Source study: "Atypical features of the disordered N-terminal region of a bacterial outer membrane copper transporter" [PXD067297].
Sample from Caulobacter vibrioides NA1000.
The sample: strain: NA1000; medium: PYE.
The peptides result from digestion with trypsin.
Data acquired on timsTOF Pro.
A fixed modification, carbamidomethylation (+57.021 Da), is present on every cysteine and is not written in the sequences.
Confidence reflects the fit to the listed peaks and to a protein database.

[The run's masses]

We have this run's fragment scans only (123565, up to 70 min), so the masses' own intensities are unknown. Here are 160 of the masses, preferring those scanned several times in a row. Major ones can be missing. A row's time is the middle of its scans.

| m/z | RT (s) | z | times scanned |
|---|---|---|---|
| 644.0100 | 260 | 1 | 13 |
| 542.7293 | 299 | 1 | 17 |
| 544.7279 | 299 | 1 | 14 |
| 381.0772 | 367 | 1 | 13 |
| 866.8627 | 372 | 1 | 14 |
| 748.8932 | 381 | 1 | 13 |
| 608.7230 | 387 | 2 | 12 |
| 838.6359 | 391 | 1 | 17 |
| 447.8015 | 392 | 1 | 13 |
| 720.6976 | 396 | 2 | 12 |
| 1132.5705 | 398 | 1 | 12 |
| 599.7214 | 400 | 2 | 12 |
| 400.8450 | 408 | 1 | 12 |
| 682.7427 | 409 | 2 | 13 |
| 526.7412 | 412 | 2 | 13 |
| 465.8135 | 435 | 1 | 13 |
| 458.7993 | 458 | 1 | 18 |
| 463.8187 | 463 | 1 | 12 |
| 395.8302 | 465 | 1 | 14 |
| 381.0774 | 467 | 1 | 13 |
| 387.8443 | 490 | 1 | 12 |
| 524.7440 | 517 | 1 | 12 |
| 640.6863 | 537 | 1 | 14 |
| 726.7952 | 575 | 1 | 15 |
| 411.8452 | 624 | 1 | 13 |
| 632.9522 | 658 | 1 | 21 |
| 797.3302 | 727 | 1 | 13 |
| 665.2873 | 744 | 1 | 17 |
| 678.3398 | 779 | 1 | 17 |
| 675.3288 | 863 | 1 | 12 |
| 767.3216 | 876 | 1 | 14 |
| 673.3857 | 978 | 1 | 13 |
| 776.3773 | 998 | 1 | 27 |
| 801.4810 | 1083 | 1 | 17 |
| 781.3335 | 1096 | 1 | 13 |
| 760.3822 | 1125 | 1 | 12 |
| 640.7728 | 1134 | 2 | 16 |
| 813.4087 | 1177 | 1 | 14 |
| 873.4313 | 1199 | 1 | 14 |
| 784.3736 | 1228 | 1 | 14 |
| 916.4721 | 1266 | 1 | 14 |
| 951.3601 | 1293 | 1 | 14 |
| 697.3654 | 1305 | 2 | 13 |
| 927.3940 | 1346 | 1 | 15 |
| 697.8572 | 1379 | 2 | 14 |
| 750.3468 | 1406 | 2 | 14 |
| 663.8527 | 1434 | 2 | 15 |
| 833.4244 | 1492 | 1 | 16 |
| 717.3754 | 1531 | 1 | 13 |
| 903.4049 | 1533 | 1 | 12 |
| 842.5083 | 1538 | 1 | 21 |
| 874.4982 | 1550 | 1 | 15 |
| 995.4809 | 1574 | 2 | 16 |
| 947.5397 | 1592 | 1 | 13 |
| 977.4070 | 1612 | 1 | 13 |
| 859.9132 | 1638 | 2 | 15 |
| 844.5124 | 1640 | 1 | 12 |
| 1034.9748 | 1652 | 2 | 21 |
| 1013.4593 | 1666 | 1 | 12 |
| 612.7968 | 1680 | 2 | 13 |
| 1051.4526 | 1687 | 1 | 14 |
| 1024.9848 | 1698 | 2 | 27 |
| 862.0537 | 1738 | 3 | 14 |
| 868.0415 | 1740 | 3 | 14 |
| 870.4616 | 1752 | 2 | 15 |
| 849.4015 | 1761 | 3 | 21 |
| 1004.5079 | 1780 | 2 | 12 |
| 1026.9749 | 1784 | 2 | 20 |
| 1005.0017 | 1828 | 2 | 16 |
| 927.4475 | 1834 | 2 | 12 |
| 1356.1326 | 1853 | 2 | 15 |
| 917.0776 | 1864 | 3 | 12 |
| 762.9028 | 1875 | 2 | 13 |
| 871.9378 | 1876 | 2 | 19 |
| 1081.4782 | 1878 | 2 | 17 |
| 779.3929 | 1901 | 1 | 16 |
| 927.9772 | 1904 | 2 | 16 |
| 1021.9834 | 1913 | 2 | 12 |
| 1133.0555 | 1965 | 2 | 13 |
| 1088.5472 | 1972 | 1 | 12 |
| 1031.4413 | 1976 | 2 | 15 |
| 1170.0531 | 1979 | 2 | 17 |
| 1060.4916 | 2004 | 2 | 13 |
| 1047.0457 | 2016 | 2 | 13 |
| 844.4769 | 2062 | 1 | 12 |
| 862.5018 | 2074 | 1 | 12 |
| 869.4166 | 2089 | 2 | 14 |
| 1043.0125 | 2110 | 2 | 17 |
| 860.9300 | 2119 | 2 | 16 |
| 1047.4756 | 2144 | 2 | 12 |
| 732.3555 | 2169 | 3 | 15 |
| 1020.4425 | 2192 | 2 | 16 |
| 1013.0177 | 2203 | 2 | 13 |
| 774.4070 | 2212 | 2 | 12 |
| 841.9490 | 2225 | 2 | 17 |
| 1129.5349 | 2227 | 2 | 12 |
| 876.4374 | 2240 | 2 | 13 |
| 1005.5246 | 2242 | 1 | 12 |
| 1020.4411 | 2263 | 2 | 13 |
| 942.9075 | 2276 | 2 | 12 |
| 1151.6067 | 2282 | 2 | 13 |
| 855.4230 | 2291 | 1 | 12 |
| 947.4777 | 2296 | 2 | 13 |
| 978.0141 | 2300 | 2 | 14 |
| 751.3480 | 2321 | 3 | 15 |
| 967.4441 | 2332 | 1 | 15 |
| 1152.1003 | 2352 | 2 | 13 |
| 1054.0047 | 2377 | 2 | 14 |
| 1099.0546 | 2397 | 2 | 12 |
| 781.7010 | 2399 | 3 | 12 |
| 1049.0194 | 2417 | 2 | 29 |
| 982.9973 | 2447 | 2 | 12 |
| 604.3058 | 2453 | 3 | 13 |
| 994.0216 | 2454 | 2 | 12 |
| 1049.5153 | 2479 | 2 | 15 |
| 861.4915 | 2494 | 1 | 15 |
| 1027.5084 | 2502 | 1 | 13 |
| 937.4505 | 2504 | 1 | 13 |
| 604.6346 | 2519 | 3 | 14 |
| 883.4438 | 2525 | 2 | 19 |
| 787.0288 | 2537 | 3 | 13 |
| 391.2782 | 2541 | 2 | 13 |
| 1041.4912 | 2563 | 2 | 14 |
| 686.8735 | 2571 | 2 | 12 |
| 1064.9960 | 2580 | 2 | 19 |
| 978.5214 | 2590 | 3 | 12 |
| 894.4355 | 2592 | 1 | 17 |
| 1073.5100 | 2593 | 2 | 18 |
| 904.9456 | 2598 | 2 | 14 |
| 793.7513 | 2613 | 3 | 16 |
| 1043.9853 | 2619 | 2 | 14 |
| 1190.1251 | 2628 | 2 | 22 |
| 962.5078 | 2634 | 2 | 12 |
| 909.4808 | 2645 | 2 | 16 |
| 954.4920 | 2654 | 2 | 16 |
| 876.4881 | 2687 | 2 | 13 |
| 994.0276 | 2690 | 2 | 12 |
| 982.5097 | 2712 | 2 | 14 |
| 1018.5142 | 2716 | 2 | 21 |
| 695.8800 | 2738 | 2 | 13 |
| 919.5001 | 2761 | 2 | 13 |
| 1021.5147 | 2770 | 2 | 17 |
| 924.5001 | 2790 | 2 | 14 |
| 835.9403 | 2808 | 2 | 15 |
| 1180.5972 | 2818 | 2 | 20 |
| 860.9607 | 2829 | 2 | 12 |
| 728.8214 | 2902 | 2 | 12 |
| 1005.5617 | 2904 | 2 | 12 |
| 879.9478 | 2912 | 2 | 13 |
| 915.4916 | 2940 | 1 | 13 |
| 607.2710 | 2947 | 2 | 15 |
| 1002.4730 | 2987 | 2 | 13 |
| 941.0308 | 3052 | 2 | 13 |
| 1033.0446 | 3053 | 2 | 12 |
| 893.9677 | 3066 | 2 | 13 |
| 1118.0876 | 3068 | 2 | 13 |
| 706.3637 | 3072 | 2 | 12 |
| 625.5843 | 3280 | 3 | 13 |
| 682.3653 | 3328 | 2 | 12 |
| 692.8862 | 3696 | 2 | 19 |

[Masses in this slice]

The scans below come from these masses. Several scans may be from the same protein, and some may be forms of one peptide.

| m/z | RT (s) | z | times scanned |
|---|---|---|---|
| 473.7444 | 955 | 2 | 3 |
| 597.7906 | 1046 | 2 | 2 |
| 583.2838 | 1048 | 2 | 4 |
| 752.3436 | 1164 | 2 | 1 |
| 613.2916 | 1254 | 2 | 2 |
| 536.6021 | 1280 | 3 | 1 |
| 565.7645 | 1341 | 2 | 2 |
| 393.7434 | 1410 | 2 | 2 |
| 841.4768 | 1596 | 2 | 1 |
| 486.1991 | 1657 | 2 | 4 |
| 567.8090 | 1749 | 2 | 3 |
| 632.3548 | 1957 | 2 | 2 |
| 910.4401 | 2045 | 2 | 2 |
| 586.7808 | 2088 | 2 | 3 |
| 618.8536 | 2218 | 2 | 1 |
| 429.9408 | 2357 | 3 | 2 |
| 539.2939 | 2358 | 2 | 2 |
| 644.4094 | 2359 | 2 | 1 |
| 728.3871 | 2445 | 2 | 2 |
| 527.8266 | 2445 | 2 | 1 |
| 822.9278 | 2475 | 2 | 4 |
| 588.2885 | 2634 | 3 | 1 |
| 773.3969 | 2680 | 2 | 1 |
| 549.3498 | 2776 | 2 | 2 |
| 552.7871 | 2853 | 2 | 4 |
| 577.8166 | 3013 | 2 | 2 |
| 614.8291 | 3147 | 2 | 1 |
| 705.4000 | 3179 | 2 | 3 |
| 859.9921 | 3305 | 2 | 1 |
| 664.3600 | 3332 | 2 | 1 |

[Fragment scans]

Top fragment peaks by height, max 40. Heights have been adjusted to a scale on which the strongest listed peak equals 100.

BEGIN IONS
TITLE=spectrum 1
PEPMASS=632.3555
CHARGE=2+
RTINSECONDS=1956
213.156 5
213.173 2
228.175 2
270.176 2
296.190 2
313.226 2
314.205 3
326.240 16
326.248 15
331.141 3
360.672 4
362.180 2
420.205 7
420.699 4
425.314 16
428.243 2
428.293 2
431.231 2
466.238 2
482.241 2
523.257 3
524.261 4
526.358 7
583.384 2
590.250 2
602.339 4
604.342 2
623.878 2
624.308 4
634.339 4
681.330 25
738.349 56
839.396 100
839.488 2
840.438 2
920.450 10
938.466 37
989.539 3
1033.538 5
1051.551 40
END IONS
Proposed peptides:
#1 VILVTGGTGSFGR - 99%
Source protein: UDP-N-acetylglucosamine 4,6-dehydratase (CCNA_00233, A0A0H3C4S3)
Peaks accounted for: b2 213.156 | internal-LVT 314.205 | b3 326.240 | y8-H2O^2 360.672 | y3-NH3 362.180 | y9^2 420.205 | b4 425.314 | y4 466.238 | y5 523.257 | b5 526.358 | b6 583.384 | y6 624.308 | y7 681.330 | y8 738.349 | y9 839.396 | y10-H2O 920.450 | y10 938.466 | y11-H2O 1033.538 | y11 1051.551

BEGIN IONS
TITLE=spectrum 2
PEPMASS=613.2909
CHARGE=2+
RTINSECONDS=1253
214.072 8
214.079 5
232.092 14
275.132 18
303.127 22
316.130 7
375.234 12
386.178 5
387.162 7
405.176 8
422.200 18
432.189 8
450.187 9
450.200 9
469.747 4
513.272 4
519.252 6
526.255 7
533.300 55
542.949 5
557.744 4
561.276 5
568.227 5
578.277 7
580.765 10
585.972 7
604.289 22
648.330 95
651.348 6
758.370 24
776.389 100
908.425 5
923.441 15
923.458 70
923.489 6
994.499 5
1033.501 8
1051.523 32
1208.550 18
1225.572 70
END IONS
Proposed peptides:
#1 SSGAFQDGTISR - 99%
Source protein: Palmitoyl-protein thioesterase ABHD10, mitochondrial (CCNA_01105, A0A0H3C5J8)
Peaks accounted for: b3-H2O 214.079 | b3 232.092 | a4 275.132 | b4 303.127 | y3 375.234 | a5 422.200 | b5-H2O 432.189 | b5 450.200 | y10^2 526.255 | y5 533.300 | parent-H2O^2 604.289 | y6 648.330 | y7-H2O 758.370 | y7 776.389 | y8 923.458 | y9 994.499 | y10-H2O 1033.501 | y10 1051.523 | parent 1225.572

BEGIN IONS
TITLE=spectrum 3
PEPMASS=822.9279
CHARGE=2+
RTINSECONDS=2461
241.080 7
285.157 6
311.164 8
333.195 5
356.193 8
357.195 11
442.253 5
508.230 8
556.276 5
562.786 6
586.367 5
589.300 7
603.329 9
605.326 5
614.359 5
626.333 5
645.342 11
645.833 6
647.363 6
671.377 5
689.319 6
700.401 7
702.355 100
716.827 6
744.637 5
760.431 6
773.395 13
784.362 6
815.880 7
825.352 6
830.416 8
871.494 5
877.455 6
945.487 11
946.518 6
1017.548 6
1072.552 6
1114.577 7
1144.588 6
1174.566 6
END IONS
Proposed peptides:
#1 AAAAAFQAAGLPPEFGR - 60%
Source protein: Arginine--tRNA ligase (argS, B8H4W0), if the peptide is right
Peaks accounted for: b4 285.157 | b5 356.193 | y12^2 645.342 | b8 702.355 | b9 773.395 | b10 830.416

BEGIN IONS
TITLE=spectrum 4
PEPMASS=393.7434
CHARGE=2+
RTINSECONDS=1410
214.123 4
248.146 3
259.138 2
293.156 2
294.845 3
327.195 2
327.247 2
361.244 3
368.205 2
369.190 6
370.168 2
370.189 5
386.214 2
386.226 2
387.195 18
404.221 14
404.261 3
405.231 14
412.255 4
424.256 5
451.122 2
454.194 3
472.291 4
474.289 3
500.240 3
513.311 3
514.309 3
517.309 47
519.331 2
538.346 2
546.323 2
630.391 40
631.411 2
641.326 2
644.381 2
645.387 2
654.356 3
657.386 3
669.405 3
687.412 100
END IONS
Proposed peptides:
#1 VGLIQTR - 98%
Source protein: Carbon-nitrogen hydrolase family protein (CCNA_00871, A0A0H3C805)
Peaks accounted for: y2-NH3 259.138 | y3-H2O 386.214 | y3-NH3 387.195 | y3 404.221 | internal-GLIQ 412.255 | y4 517.309 | y5 630.391 | y6-H2O 669.405 | y6 687.412

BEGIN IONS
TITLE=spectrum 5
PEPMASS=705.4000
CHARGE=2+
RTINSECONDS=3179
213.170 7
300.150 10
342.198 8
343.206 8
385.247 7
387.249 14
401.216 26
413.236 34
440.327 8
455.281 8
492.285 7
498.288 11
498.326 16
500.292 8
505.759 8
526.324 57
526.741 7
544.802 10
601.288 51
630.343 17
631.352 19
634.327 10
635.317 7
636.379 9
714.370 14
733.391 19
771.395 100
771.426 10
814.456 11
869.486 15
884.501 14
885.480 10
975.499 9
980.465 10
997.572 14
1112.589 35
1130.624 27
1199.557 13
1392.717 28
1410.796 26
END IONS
Proposed peptides:
#1 LALDLLGIEAPER - 99%
Source protein: Arginine--tRNA ligase (argS, B8H4W0)
Peaks accounted for: internal-LDL 342.198 | y3 401.216 | b4 413.236 | internal-LDLL 455.281 | a5 498.326 | b5 526.324 | y5 601.288 | y6 714.370 | y7 771.395 | y8 884.501 | y9 997.572 | y10 1112.589

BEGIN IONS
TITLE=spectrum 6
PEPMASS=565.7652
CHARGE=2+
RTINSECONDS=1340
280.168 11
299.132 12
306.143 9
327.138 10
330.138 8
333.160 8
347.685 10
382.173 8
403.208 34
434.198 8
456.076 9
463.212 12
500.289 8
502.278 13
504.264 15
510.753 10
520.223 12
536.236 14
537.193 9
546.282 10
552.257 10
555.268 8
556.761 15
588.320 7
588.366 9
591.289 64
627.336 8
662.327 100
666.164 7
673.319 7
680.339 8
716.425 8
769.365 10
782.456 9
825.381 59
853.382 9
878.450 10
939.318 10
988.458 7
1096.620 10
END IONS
Proposed peptides:
#1 AAYYASTPMR - 99%
Source protein: Poly(3-hydroxyalkanoate) depolymerase (CCNA_00250, A0A0H3C4T8)
Peaks accounted for: b3 306.143 | y3 403.208 | y4 504.264 | parent-H2O^2 556.761 | y5 591.289 | y6 662.327 | b8 825.381 | y8 988.458

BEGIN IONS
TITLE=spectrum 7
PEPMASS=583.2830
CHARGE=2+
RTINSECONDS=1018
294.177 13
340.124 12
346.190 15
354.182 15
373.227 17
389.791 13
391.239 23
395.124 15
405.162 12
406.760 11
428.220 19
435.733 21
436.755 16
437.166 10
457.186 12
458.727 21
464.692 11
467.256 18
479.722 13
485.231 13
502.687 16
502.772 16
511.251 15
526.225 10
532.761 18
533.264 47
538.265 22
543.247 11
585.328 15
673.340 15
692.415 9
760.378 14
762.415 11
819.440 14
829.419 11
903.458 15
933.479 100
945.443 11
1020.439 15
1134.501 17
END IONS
Proposed peptides:
#1 TMNGADGKPFK - 99%
Source protein: Arginine--tRNA ligase (argS, B8H4W0)
Peaks accounted for: y2 294.177 | y6^2 346.190 | y3-H2O 373.227 | y3 391.239 | b5-H2O 457.186 | y9-NH3^2 458.727 | y10^2 532.761 | y7 762.415 | y8 819.440 | y9 933.479

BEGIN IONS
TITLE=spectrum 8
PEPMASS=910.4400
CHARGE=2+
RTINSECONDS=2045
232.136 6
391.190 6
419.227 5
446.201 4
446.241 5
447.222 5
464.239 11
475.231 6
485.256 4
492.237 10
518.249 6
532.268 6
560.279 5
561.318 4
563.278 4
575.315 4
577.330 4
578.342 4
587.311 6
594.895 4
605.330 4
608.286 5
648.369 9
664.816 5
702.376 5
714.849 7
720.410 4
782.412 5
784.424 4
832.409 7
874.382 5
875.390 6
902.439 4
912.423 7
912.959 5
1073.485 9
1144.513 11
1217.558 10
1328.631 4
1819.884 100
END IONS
Proposed peptides:
#1 TGSFVLAAAQGGFHEDGR - 85%
Source protein: Carbon-nitrogen hydrolase family protein (CCNA_00871, A0A0H3C805)
Peaks accounted for: y2 232.136 | b5 492.237 | b6-H2O 587.311 | b6 605.330 | y12^2 608.286 | y13^2 664.816 | y8 874.382 | y10 1073.485 | y11 1144.513 | y13 1328.631 | parent 1819.884

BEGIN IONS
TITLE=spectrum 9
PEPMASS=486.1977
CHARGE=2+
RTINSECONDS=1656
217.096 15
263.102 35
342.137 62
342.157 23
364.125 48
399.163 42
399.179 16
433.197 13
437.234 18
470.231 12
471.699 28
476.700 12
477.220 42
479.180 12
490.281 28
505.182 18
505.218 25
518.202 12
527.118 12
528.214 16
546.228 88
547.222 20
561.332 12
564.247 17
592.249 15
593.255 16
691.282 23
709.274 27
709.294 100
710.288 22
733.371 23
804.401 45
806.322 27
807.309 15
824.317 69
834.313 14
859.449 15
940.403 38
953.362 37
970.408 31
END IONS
Proposed peptides:
#1 FDYFGHGE - 99%
Source protein: Palmitoyl-protein thioesterase ABHD10, mitochondrial (CCNA_01105, A0A0H3C5J8)
Peaks accounted for: b2 263.102 | y3 342.137 | internal-FGH 342.157 | y4 399.163 | internal-FGHG 399.179 | internal-YFGH 505.218 | y5-H2O 528.214 | y5 546.228 | y6-H2O 691.282 | y6 709.294 | b7-H2O 806.322 | y7 824.317

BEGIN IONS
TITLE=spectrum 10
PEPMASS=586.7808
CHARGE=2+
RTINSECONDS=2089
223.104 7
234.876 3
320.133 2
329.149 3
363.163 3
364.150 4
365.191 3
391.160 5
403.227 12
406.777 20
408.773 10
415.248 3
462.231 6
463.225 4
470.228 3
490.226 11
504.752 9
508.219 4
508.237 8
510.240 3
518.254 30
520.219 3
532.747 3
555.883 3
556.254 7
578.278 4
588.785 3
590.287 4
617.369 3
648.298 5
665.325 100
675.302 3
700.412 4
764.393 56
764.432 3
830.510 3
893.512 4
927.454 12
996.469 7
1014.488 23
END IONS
Proposed peptides:
#1 GTSYVFDLDR - 99%
Source protein: Arginine--tRNA ligase (argS, B8H4W0)
Peaks accounted for: b4-H2O 391.160 | y3 403.227 | b5-H2O 490.226 | b5 508.237 | y4 518.254 | y5-NH3 648.298 | y5 665.325 | y6 764.393 | y7 927.454 | y8-H2O 996.469 | y8 1014.488

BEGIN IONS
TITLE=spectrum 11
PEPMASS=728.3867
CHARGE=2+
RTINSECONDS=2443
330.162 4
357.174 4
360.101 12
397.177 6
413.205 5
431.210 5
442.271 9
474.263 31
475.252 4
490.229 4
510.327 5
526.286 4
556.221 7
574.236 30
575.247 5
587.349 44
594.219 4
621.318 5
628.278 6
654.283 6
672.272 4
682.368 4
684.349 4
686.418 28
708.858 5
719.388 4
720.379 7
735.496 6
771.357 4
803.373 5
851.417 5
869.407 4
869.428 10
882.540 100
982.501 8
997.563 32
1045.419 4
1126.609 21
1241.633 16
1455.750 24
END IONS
Proposed peptides:
#1 TLDEDPVVLGLRE - 99%
Source protein: Carbon-nitrogen hydrolase family protein (CCNA_00871, A0A0H3C805)
Peaks accounted for: b3 330.162 | internal-DED 360.101 | y4 474.263 | b5-H2O 556.221 | b5 574.236 | y5 587.349 | y11^2 621.318 | y6 686.418 | parent-H2O^2 719.388 | b8-H2O 851.417 | b8 869.428 | y8 882.540 | b9 982.501 | y9 997.563 | y10 1126.609 | y11 1241.633

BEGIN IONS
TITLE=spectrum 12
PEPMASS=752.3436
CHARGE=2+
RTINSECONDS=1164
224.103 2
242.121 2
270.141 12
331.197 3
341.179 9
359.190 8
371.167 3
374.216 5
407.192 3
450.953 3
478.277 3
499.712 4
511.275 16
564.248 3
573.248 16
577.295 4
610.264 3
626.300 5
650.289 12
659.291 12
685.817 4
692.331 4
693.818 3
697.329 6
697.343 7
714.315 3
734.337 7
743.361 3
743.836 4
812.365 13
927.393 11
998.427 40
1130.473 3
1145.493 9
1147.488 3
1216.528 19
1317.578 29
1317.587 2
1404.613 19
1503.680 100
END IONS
Proposed peptides:
#1 VSTAFADDADHAQR - 99%
Source protein: Ribonucleoside-diphosphate reductase (CCNA_03607, A0A0H3CC10)
Peaks accounted for: b3-H2O 270.141 | a4 331.197 | b4-H2O 341.179 | b4 359.190 | y3 374.216 | internal-STAF 407.192 | y9^2 499.712 | y4 511.275 | y10-H2O^2 564.248 | y10^2 573.248 | b6 577.295 | y5 626.300 | y12-H2O^2 650.289 | y12^2 659.291 | b7 692.331 | y6 697.343 | parent-NH3^2 743.836 | y7 812.365 | y8 927.393 | y9 998.427 | b11 1130.473 | y10 1145.493 | y11 1216.528 | y12 1317.578 | y13 1404.613 | parent 1503.680

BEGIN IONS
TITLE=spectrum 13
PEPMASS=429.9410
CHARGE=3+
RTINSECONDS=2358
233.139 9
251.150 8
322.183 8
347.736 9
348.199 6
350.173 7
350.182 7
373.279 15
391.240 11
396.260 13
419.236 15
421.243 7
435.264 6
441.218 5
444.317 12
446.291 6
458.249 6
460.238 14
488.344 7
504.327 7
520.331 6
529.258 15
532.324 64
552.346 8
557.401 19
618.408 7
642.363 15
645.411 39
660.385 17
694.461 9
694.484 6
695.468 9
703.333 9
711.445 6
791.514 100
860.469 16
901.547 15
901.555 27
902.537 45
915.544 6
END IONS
Proposed peptides:
#1 IAALQPHLALLK - 99%
Source protein: Myo-inositol catabolism protein IolE (iolE, A0A0H3C7Q5)
Peaks accounted for: y6^2 347.736 | y3 373.279 | y7^2 396.260 | internal-PHLA 419.236 | y4 444.317 | internal-PHLAL 532.324 | y10^2 552.346 | y5 557.401 | internal-PHLALL 645.411 | y6 694.461 | y7 791.514 | y8-NH3 902.537 | b9 915.544

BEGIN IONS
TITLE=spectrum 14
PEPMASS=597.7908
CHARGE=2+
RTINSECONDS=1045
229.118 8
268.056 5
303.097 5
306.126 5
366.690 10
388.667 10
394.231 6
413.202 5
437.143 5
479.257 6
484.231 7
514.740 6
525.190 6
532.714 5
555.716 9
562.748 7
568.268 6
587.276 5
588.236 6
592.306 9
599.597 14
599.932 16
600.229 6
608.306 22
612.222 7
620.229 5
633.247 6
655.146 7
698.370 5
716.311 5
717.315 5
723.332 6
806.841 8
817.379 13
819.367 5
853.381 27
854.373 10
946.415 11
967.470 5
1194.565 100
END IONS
Proposed peptides:
#1 VEIHEPAERD - 80%
Source protein: Arginine--tRNA ligase (argS, B8H4W0), if the peptide is right
Peaks accounted for: b2 229.118 | b4 479.257 | y5 587.276 | b5 608.306 | y6 716.311 | y7 853.381 | parent 1194.565

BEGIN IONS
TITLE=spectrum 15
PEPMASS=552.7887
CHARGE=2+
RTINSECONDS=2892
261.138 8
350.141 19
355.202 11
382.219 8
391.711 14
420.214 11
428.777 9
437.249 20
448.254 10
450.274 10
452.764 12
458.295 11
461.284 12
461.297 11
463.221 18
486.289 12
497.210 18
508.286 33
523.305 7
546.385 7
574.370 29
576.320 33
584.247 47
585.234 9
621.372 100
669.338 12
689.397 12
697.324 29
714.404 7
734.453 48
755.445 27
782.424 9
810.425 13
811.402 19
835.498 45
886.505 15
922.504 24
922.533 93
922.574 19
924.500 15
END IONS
Proposed peptides:
#1 SFDPHLILY - 95%
Source protein: Arginine--tRNA ligase (argS, B8H4W0)
Peaks accounted for: b3 350.141 | b5 584.247 | a6 669.338 | b6 697.324 | y6 755.445 | a7 782.424 | b7 810.425

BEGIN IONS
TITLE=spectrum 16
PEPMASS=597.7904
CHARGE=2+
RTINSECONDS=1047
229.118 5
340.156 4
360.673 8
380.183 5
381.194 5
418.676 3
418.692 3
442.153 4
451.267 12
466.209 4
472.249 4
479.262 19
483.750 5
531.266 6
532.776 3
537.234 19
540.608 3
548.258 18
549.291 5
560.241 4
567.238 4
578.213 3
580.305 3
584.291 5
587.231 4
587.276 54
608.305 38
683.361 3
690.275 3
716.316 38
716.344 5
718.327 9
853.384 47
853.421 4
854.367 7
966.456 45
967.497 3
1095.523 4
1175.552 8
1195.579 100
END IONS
Proposed peptides:
#1 VEIHEPAERD - 99%
Source protein: Arginine--tRNA ligase (argS, B8H4W0)
Peaks accounted for: b2 229.118 | y7-NH3^2 418.676 | a4 451.267 | b4 479.262 | b9^2 531.266 | y9^2 548.258 | a5 580.305 | y5 587.276 | b5 608.305 | y6 716.316 | y7 853.384 | y8 966.456 | y9 1095.523

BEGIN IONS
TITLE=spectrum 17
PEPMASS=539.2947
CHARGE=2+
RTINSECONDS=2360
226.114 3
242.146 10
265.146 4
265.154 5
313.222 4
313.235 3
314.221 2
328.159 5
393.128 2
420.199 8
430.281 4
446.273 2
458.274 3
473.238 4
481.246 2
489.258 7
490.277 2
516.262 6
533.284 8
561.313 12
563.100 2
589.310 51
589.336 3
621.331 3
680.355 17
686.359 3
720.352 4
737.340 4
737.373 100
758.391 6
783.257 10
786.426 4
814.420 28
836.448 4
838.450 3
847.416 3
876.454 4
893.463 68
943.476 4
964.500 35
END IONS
Proposed peptides:
#1 IAGVGFINMR - 99%
Source protein: Arginine--tRNA ligase (argS, B8H4W0)
Peaks accounted for: b3 242.146 | y3 420.199 | y4-NH3 516.262 | y4 533.284 | y5 680.355 | y6-NH3 720.352 | y6 737.373 | y7 836.448 | y8 893.463 | y9 964.500

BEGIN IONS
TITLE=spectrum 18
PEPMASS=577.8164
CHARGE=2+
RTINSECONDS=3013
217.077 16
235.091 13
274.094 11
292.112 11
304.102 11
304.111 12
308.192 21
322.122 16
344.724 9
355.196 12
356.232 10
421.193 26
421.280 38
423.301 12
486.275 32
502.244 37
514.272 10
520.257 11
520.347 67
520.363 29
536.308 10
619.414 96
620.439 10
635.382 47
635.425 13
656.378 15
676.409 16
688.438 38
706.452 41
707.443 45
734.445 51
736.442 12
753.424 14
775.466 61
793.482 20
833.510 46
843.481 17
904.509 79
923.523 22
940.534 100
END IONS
Proposed peptides:
#1 DVPPLLVVSSE - 99%
Source protein: Arginine--tRNA ligase (argS, B8H4W0)
Peaks accounted for: y2 235.091 | y3-H2O 304.111 | y3 322.122 | y4 421.193 | internal-PPLL 421.280 | y5-H2O 502.244 | y5 520.257 | internal-PPLLV 520.347 | internal-PPLLVV 619.414 | b6 635.382 | a7 706.452 | b7 734.445 | b8 833.510 | y8 843.481 | y9 940.534

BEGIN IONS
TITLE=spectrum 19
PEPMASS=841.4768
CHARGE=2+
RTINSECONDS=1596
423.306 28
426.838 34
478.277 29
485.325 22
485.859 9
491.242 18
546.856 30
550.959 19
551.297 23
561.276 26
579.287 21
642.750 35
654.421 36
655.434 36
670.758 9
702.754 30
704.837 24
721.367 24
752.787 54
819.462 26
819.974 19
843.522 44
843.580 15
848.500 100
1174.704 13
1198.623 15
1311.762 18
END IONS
Proposed peptides:
#1 TPATHAAALGHVAPLVR - 90%
Source protein: Carbon-nitrogen hydrolase family protein (CCNA_00871, A0A0H3C805)
Peaks accounted for: b6-H2O 561.276 | b6 579.287 | y6 654.421 | b8 721.367 | y8 848.500 | y12 1174.704 | b13 1198.623 | y13 1311.762

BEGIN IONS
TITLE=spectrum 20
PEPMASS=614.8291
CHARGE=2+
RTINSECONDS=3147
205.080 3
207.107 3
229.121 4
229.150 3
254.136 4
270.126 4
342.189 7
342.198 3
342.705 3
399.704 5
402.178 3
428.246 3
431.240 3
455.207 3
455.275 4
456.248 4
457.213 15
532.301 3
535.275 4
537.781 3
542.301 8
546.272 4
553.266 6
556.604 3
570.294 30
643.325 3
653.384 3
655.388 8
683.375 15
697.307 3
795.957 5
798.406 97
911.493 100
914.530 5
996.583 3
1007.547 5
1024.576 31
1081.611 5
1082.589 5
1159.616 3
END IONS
Proposed peptides:
#1 RADNILDILGE - 99%
Source protein: Flagellar assembly protein FliX (fliX, O32348)
Peaks accounted for: y2 205.080 | b6^2 342.198 | b7^2 399.704 | y4 431.240 | b8^2 456.248 | b4 457.213 | b10-H2O^2 532.301 | a5 542.301 | y5 546.272 | b5-NH3 553.266 | b5 570.294 | a6 655.388 | b6 683.375 | b7 798.406 | b8 911.493 | a9 996.583 | b9-NH3 1007.547 | b9 1024.576 | b10 1081.611

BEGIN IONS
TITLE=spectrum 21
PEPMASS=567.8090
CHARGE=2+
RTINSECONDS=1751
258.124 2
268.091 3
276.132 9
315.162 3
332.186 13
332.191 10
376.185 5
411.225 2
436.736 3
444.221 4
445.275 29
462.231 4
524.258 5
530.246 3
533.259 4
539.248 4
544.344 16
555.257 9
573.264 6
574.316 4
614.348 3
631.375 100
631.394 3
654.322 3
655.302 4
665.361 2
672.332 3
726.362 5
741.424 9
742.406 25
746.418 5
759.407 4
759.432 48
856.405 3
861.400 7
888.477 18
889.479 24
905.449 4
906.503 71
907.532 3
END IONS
Proposed peptides:
#1 EVFQSVIGQK - 99%
Source protein: Myo-inositol catabolism protein IolE (iolE, A0A0H3C7Q5)
Peaks accounted for: internal-FQ 276.132 | y3-NH3 315.162 | y3 332.191 | b3 376.185 | y4 445.275 | internal-VFQS 462.231 | y5 544.344 | b5-H2O 573.264 | y6-NH3 614.348 | y6 631.375 | b6-H2O 672.332 | y7-H2O 741.424 | y7-NH3 742.406 | y7 759.432 | y8-NH3 889.479 | y8 906.503

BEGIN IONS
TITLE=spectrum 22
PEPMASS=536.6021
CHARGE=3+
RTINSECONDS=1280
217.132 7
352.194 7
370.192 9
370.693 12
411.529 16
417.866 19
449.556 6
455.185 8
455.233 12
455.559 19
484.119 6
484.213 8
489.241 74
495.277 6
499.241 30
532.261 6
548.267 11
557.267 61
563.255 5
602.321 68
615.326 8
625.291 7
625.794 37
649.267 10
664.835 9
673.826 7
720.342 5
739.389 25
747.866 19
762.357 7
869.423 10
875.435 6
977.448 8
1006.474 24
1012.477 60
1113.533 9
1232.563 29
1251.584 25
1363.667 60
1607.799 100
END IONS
Proposed peptides:
#1 IMLHTGTDHLGQER - 99%
Source protein: Ribonucleoside-diphosphate reductase (CCNA_03607, A0A0H3CC10)
Peaks accounted for: y6^2 370.192 | y4 489.241 | b4 495.277 | y10-H2O^2 548.267 | y10^2 557.267 | y5 602.321 | y11^2 625.794 | y12-NH3^2 673.826 | y6 739.389 | y13^2 747.866 | b8 869.423 | b9 1006.474 | y9 1012.477 | y10 1113.533 | y11-H2O 1232.563 | y12 1363.667 | parent 1607.799

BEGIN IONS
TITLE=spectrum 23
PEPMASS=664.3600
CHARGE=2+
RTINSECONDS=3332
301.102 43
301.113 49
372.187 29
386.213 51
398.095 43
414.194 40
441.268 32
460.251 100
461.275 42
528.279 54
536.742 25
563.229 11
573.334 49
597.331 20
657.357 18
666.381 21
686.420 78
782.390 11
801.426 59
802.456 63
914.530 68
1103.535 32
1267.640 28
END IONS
Proposed peptides:
#1 ADNILDILGEVR - 90%
Source protein: Flagellar assembly protein FliX (fliX, O32348)
Peaks accounted for: b3 301.113 | b4 414.194 | y4 460.251 | y5 573.334 | y6 686.420 | y8 914.530

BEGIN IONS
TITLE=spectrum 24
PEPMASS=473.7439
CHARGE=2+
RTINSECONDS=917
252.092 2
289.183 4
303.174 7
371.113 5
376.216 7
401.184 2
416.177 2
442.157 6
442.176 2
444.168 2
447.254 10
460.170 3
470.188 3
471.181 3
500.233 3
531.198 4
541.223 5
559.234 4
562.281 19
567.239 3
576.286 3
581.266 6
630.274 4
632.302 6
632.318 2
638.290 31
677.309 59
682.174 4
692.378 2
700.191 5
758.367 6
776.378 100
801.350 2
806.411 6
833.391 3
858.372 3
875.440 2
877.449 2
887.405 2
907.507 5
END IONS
Proposed peptides:
#1 AVVDDASAAK - 99%
Source protein: Nitrogen regulatory protein P-II (glnK, A0A0H3C7U8)
Peaks accounted for: y3 289.183 | y4 376.216 | y5 447.254 | b5 500.233 | y6 562.281 | y7 677.309 | y8-H2O 758.367 | y8 776.378 | y9 875.440

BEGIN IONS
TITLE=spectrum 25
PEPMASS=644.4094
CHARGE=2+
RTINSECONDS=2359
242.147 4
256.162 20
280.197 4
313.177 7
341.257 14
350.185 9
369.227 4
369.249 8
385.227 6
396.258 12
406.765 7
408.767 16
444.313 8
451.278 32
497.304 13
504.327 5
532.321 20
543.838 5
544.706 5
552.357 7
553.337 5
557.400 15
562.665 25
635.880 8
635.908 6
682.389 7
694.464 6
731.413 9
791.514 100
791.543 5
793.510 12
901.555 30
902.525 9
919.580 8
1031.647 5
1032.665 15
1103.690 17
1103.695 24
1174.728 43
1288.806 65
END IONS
The same neutral mass as scan 13, at another charge and at about the same time. Shared peaks include scan 13's y4, y5, y6, y7, y7^2 and y10^2.
Proposed peptides:
#1 IAALQPHLALLK - 99%
Source protein: Myo-inositol catabolism protein IolE (iolE, A0A0H3C7Q5)
Peaks accounted for: internal-LQ 242.147 | b3 256.162 | b4 369.249 | y7^2 396.258 | y4 444.313 | b5 497.304 | internal-PHLAL 532.321 | y10-NH3^2 543.838 | y10^2 552.357 | y5 557.400 | parent-NH3^2 635.908 | y6 694.464 | b7 731.413 | y7 791.514 | y8 919.580 | y9 1032.665 | y10 1103.695 | y11 1174.728

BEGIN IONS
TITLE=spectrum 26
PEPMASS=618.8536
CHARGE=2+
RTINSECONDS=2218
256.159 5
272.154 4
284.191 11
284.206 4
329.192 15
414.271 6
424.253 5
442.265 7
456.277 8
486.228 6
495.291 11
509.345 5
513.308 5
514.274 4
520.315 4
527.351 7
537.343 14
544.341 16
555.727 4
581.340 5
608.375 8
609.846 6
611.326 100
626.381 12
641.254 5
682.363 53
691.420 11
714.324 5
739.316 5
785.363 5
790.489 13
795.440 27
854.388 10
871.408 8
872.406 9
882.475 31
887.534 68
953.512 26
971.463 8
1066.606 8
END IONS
Proposed peptides:
#1 GLLASLAPNAPGR - 99%
Source protein: Cytochrome c-type biogenesis protein ccmI (CCNA_02850, A0A0H3CBP2)
Peaks accounted for: b3 284.191 | y3 329.192 | a5 414.271 | b5-H2O 424.253 | b5 442.265 | y5 514.274 | b6-H2O 537.343 | y12-H2O^2 581.340 | b7-H2O 608.375 | parent-H2O^2 609.846 | y6 611.326 | b7 626.381 | y7 682.363 | y8 795.440 | y9 882.475 | y10 953.512 | y11 1066.606

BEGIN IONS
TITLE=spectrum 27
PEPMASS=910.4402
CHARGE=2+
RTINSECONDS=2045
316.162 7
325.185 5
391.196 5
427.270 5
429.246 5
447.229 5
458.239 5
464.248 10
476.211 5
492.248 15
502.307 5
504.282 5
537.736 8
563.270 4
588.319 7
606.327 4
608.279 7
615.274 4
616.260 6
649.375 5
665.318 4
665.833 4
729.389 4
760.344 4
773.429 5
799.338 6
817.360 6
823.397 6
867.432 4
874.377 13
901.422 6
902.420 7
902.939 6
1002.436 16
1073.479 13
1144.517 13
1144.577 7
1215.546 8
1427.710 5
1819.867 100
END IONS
Same precursor as scan 8 and at about the same time. Recurring here: scan 8's b5, y8, y10, y11 and y12^2.
Proposed peptides:
#1 TGSFVLAAAQGGFHEDGR - 99%
Source protein: Carbon-nitrogen hydrolase family protein (CCNA_00871, A0A0H3C805)
Peaks accounted for: internal-GSFV 391.196 | a5 464.248 | y4 476.211 | b5 492.248 | y12^2 608.279 | b8-H2O 729.389 | y6 760.344 | y7-H2O 799.338 | y7 817.360 | b17^2 823.397 | y8 874.377 | parent-H2O^2 901.422 | y9 1002.436 | y10 1073.479 | y11 1144.517 | y12 1215.546 | y14 1427.710 | parent 1819.867

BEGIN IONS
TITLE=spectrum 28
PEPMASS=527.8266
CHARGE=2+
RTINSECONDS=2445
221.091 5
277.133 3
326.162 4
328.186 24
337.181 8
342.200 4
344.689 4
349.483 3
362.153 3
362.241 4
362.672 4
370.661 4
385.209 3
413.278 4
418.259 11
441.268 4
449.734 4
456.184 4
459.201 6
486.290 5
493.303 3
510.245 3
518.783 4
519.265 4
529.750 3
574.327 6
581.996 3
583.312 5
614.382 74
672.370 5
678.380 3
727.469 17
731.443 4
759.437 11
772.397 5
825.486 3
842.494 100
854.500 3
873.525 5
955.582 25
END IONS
Proposed peptides:
#1 VLDLPVGTIK - 99%
Source protein: Malate synthase (CCNA_01843, A0A0H3C7J5)
Peaks accounted for: b3 328.186 | internal-LDL 342.200 | y4 418.259 | b4 441.268 | y6 614.382 | y7 727.469 | y8 842.494 | y9 955.582

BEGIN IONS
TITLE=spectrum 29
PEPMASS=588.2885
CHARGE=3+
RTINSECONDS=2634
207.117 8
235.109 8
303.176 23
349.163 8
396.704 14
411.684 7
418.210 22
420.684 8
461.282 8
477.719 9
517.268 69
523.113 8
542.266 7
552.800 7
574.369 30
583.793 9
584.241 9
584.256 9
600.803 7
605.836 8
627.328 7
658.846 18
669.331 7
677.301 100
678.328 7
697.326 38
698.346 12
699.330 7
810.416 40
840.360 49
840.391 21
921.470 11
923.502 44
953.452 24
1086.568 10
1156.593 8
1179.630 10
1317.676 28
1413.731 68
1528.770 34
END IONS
Relative to scan 15, this peptide measures about 658.28 Da heavier. Shared peaks include that scan's b5, b6 and b7. Shifted by that mass: scan 15's y6 to 1413.731 (y11 here).
Proposed peptides:
#1 SFDPHLILYCVDQR - 99%
Source protein: Arginine--tRNA ligase (argS, B8H4W0)
Peaks accounted for: a2 207.117 | b2 235.109 | y2 303.176 | b6^2 349.163 | b7-H2O^2 396.704 | y6-H2O^2 411.684 | y3 418.210 | y6^2 420.684 | y4 517.268 | internal-PHLIL 574.369 | b5 584.241 | y10^2 658.846 | a6 669.331 | y5 677.301 | b6 697.326 | b7 810.416 | y6 840.360 | b8 923.502 | y7 953.452 | b9 1086.568 | y9 1179.630 | y11 1413.731 | y12 1528.770

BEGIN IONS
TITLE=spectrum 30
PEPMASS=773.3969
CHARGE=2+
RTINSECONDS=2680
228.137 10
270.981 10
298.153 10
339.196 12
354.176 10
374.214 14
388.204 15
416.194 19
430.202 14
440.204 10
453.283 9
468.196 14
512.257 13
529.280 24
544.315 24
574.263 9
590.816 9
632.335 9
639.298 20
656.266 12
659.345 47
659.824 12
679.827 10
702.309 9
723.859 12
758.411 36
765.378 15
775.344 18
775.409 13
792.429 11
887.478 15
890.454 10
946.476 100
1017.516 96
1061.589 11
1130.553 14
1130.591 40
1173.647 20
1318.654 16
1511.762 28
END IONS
Proposed peptides:
#1 VQGMIAGMVDGLAQR - 99%
Source protein: Cytochrome c-type biogenesis protein ccmI (CCNA_02850, A0A0H3CBP2)
Peaks accounted for: b2 228.137 | y3 374.214 | b4 416.194 | b5-NH3 512.257 | b5 529.280 | y5 544.315 | y6 659.345 | y13^2 659.824 | y14^2 723.859 | y7 758.411 | y9 946.476 | y10 1017.516 | y11 1130.591 | y13 1318.654

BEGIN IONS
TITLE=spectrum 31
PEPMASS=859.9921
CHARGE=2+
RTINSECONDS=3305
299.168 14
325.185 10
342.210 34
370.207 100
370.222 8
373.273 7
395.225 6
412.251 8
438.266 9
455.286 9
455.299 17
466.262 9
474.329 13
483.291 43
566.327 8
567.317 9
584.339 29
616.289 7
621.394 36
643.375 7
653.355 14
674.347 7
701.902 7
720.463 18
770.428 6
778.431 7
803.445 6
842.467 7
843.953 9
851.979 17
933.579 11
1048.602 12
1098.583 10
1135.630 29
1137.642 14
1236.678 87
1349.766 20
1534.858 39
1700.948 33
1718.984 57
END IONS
Proposed peptides:
#1 LANALTSDNVVFTLIK - 99%
Source protein: Palmitoyl-protein thioesterase ABHD10, mitochondrial (CCNA_01105, A0A0H3C5J8)
Peaks accounted for: b3 299.168 | a4 342.210 | b4 370.207 | a5 455.299 | b5-NH3 466.262 | y4 474.329 | b5 483.291 | b6-H2O 566.327 | b6-NH3 567.317 | b6 584.339 | y5 621.394 | b7-H2O 653.355 | y13-H2O^2 701.902 | y6 720.463 | y15^2 803.445 | y8 933.579 | y9 1048.602 | b11 1098.583 | y10 1135.630 | y11 1236.678 | y12 1349.766 | y14 1534.858

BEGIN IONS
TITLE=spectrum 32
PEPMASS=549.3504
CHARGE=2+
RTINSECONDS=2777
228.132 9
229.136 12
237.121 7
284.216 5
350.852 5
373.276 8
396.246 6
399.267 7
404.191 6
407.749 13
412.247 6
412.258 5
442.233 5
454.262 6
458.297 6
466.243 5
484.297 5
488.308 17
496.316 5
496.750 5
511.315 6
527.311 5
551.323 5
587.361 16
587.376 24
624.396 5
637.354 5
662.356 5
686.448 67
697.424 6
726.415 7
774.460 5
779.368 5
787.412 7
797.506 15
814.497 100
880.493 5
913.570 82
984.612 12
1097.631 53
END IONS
Proposed peptides:
#1 IAVQVVDILK - 99%
Source protein: Arginine--tRNA ligase (argS, B8H4W0)
Peaks accounted for: internal-VQ 228.132 | y3 373.276 | y7^2 407.749 | b4 412.258 | y9-NH3^2 484.297 | y4 488.308 | b5 511.315 | y5 587.376 | y6 686.448 | y7 814.497 | y8 913.570 | y9 984.612

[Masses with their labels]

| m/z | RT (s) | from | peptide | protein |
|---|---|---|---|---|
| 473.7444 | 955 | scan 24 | AVVDDASAAK | glnK |
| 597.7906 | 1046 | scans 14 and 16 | VEIHEPAERD | argS |
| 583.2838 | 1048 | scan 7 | TMNGADGKPFK | argS |
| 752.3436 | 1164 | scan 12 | VSTAFADDADHAQR | Ribonucleoside-diphosphate reductase (A0A0H3CC10) |
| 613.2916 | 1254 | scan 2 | SSGAFQDGTISR | Palmitoyl-protein thioesterase ABHD10, mitochondrial (A0A0H3C5J8) |
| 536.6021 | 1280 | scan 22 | IMLHTGTDHLGQER | Ribonucleoside-diphosphate reductase (A0A0H3CC10) |
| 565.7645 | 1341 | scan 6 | AAYYASTPMR | Poly(3-hydroxyalkanoate) depolymerase (A0A0H3C4T8) |
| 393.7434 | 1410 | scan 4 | VGLIQTR | Carbon-nitrogen hydrolase family protein (A0A0H3C805) |
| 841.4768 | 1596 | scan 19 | TPATHAAALGHVAPLVR | Carbon-nitrogen hydrolase family protein (A0A0H3C805) |
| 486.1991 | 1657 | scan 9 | FDYFGHGE | Palmitoyl-protein thioesterase ABHD10, mitochondrial (A0A0H3C5J8) |
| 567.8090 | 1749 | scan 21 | EVFQSVIGQK | iolE |
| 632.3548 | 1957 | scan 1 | VILVTGGTGSFGR | UDP-N-acetylglucosamine 4,6-dehydratase (A0A0H3C4S3) |
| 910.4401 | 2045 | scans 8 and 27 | TGSFVLAAAQGGFHEDGR | Carbon-nitrogen hydrolase family protein (A0A0H3C805) |
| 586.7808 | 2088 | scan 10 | GTSYVFDLDR | argS |
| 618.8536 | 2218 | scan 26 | GLLASLAPNAPGR | Cytochrome c-type biogenesis protein ccmI (A0A0H3CBP2) |
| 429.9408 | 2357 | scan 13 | IAALQPHLALLK | iolE |
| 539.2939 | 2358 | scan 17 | IAGVGFINMR | argS |
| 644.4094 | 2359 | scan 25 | IAALQPHLALLK | iolE |
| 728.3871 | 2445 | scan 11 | TLDEDPVVLGLRE | Carbon-nitrogen hydrolase family protein (A0A0H3C805) |
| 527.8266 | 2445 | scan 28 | VLDLPVGTIK | Malate synthase (A0A0H3C7J5) |
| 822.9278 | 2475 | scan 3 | AAAAAFQAAGLPPEFGR (uncertain) | argS, if the peptide is right |
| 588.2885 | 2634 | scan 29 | SFDPHLILYCVDQR | argS |
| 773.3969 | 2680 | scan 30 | VQGMIAGMVDGLAQR | Cytochrome c-type biogenesis protein ccmI (A0A0H3CBP2) |
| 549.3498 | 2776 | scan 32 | IAVQVVDILK | argS |
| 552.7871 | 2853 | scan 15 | SFDPHLILY | argS |
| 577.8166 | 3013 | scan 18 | DVPPLLVVSSE | argS |
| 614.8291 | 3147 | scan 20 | RADNILDILGE | fliX |
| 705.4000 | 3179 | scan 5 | LALDLLGIEAPER | argS |
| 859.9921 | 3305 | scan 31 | LANALTSDNVVFTLIK | Palmitoyl-protein thioesterase ABHD10, mitochondrial (A0A0H3C5J8) |
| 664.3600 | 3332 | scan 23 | ADNILDILGEVR | fliX |

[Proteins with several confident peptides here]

- Scans 2, 9 and 31: 3 peptides of Palmitoyl-protein thioesterase ABHD10, mitochondrial (CCNA_01105, A0A0H3C5J8). These scans cover residues 60-79 and 210-225 of its 290 residues.
- Scans 4, 8, 11, 19 and 27: 4 peptides of Carbon-nitrogen hydrolase family protein (CCNA_00871, A0A0H3C805). These scans cover residues 9-32, 64-76 and 211-228 of its 283 residues.
- Scans 5, 7, 10, 15, 16, 17, 18, 29 and 32: 9 peptides of Arginine--tRNA ligase (argS, B8H4W0). These scans cover residues 58-67, 77-86, 322-332, 351-364, 394-404, 464-473, 509-518 and 587-599 of its 600 residues. Scans 3 and 14 may belong here too.
- Scans 12 and 22: 2 peptides of Ribonucleoside-diphosphate reductase (CCNA_03607, A0A0H3CC10). These scans cover residues 72-85 and 307-320 of its 627 residues.
- Scans 13, 21 and 25: 2 peptides of Myo-inositol catabolism protein IolE (iolE, A0A0H3C7Q5). These scans cover residues 83-94 and 215-224 of its 299 residues.
- Scans 20 and 23: 2 peptides of Flagellar assembly protein FliX (fliX, O32348). These scans cover residues 77-89 of its 144 residues.
- Scans 26 and 30: 2 peptides of Cytochrome c-type biogenesis protein ccmI (CCNA_02850, A0A0H3CBP2). These scans cover residues 251-263 and 293-307 of its 370 residues.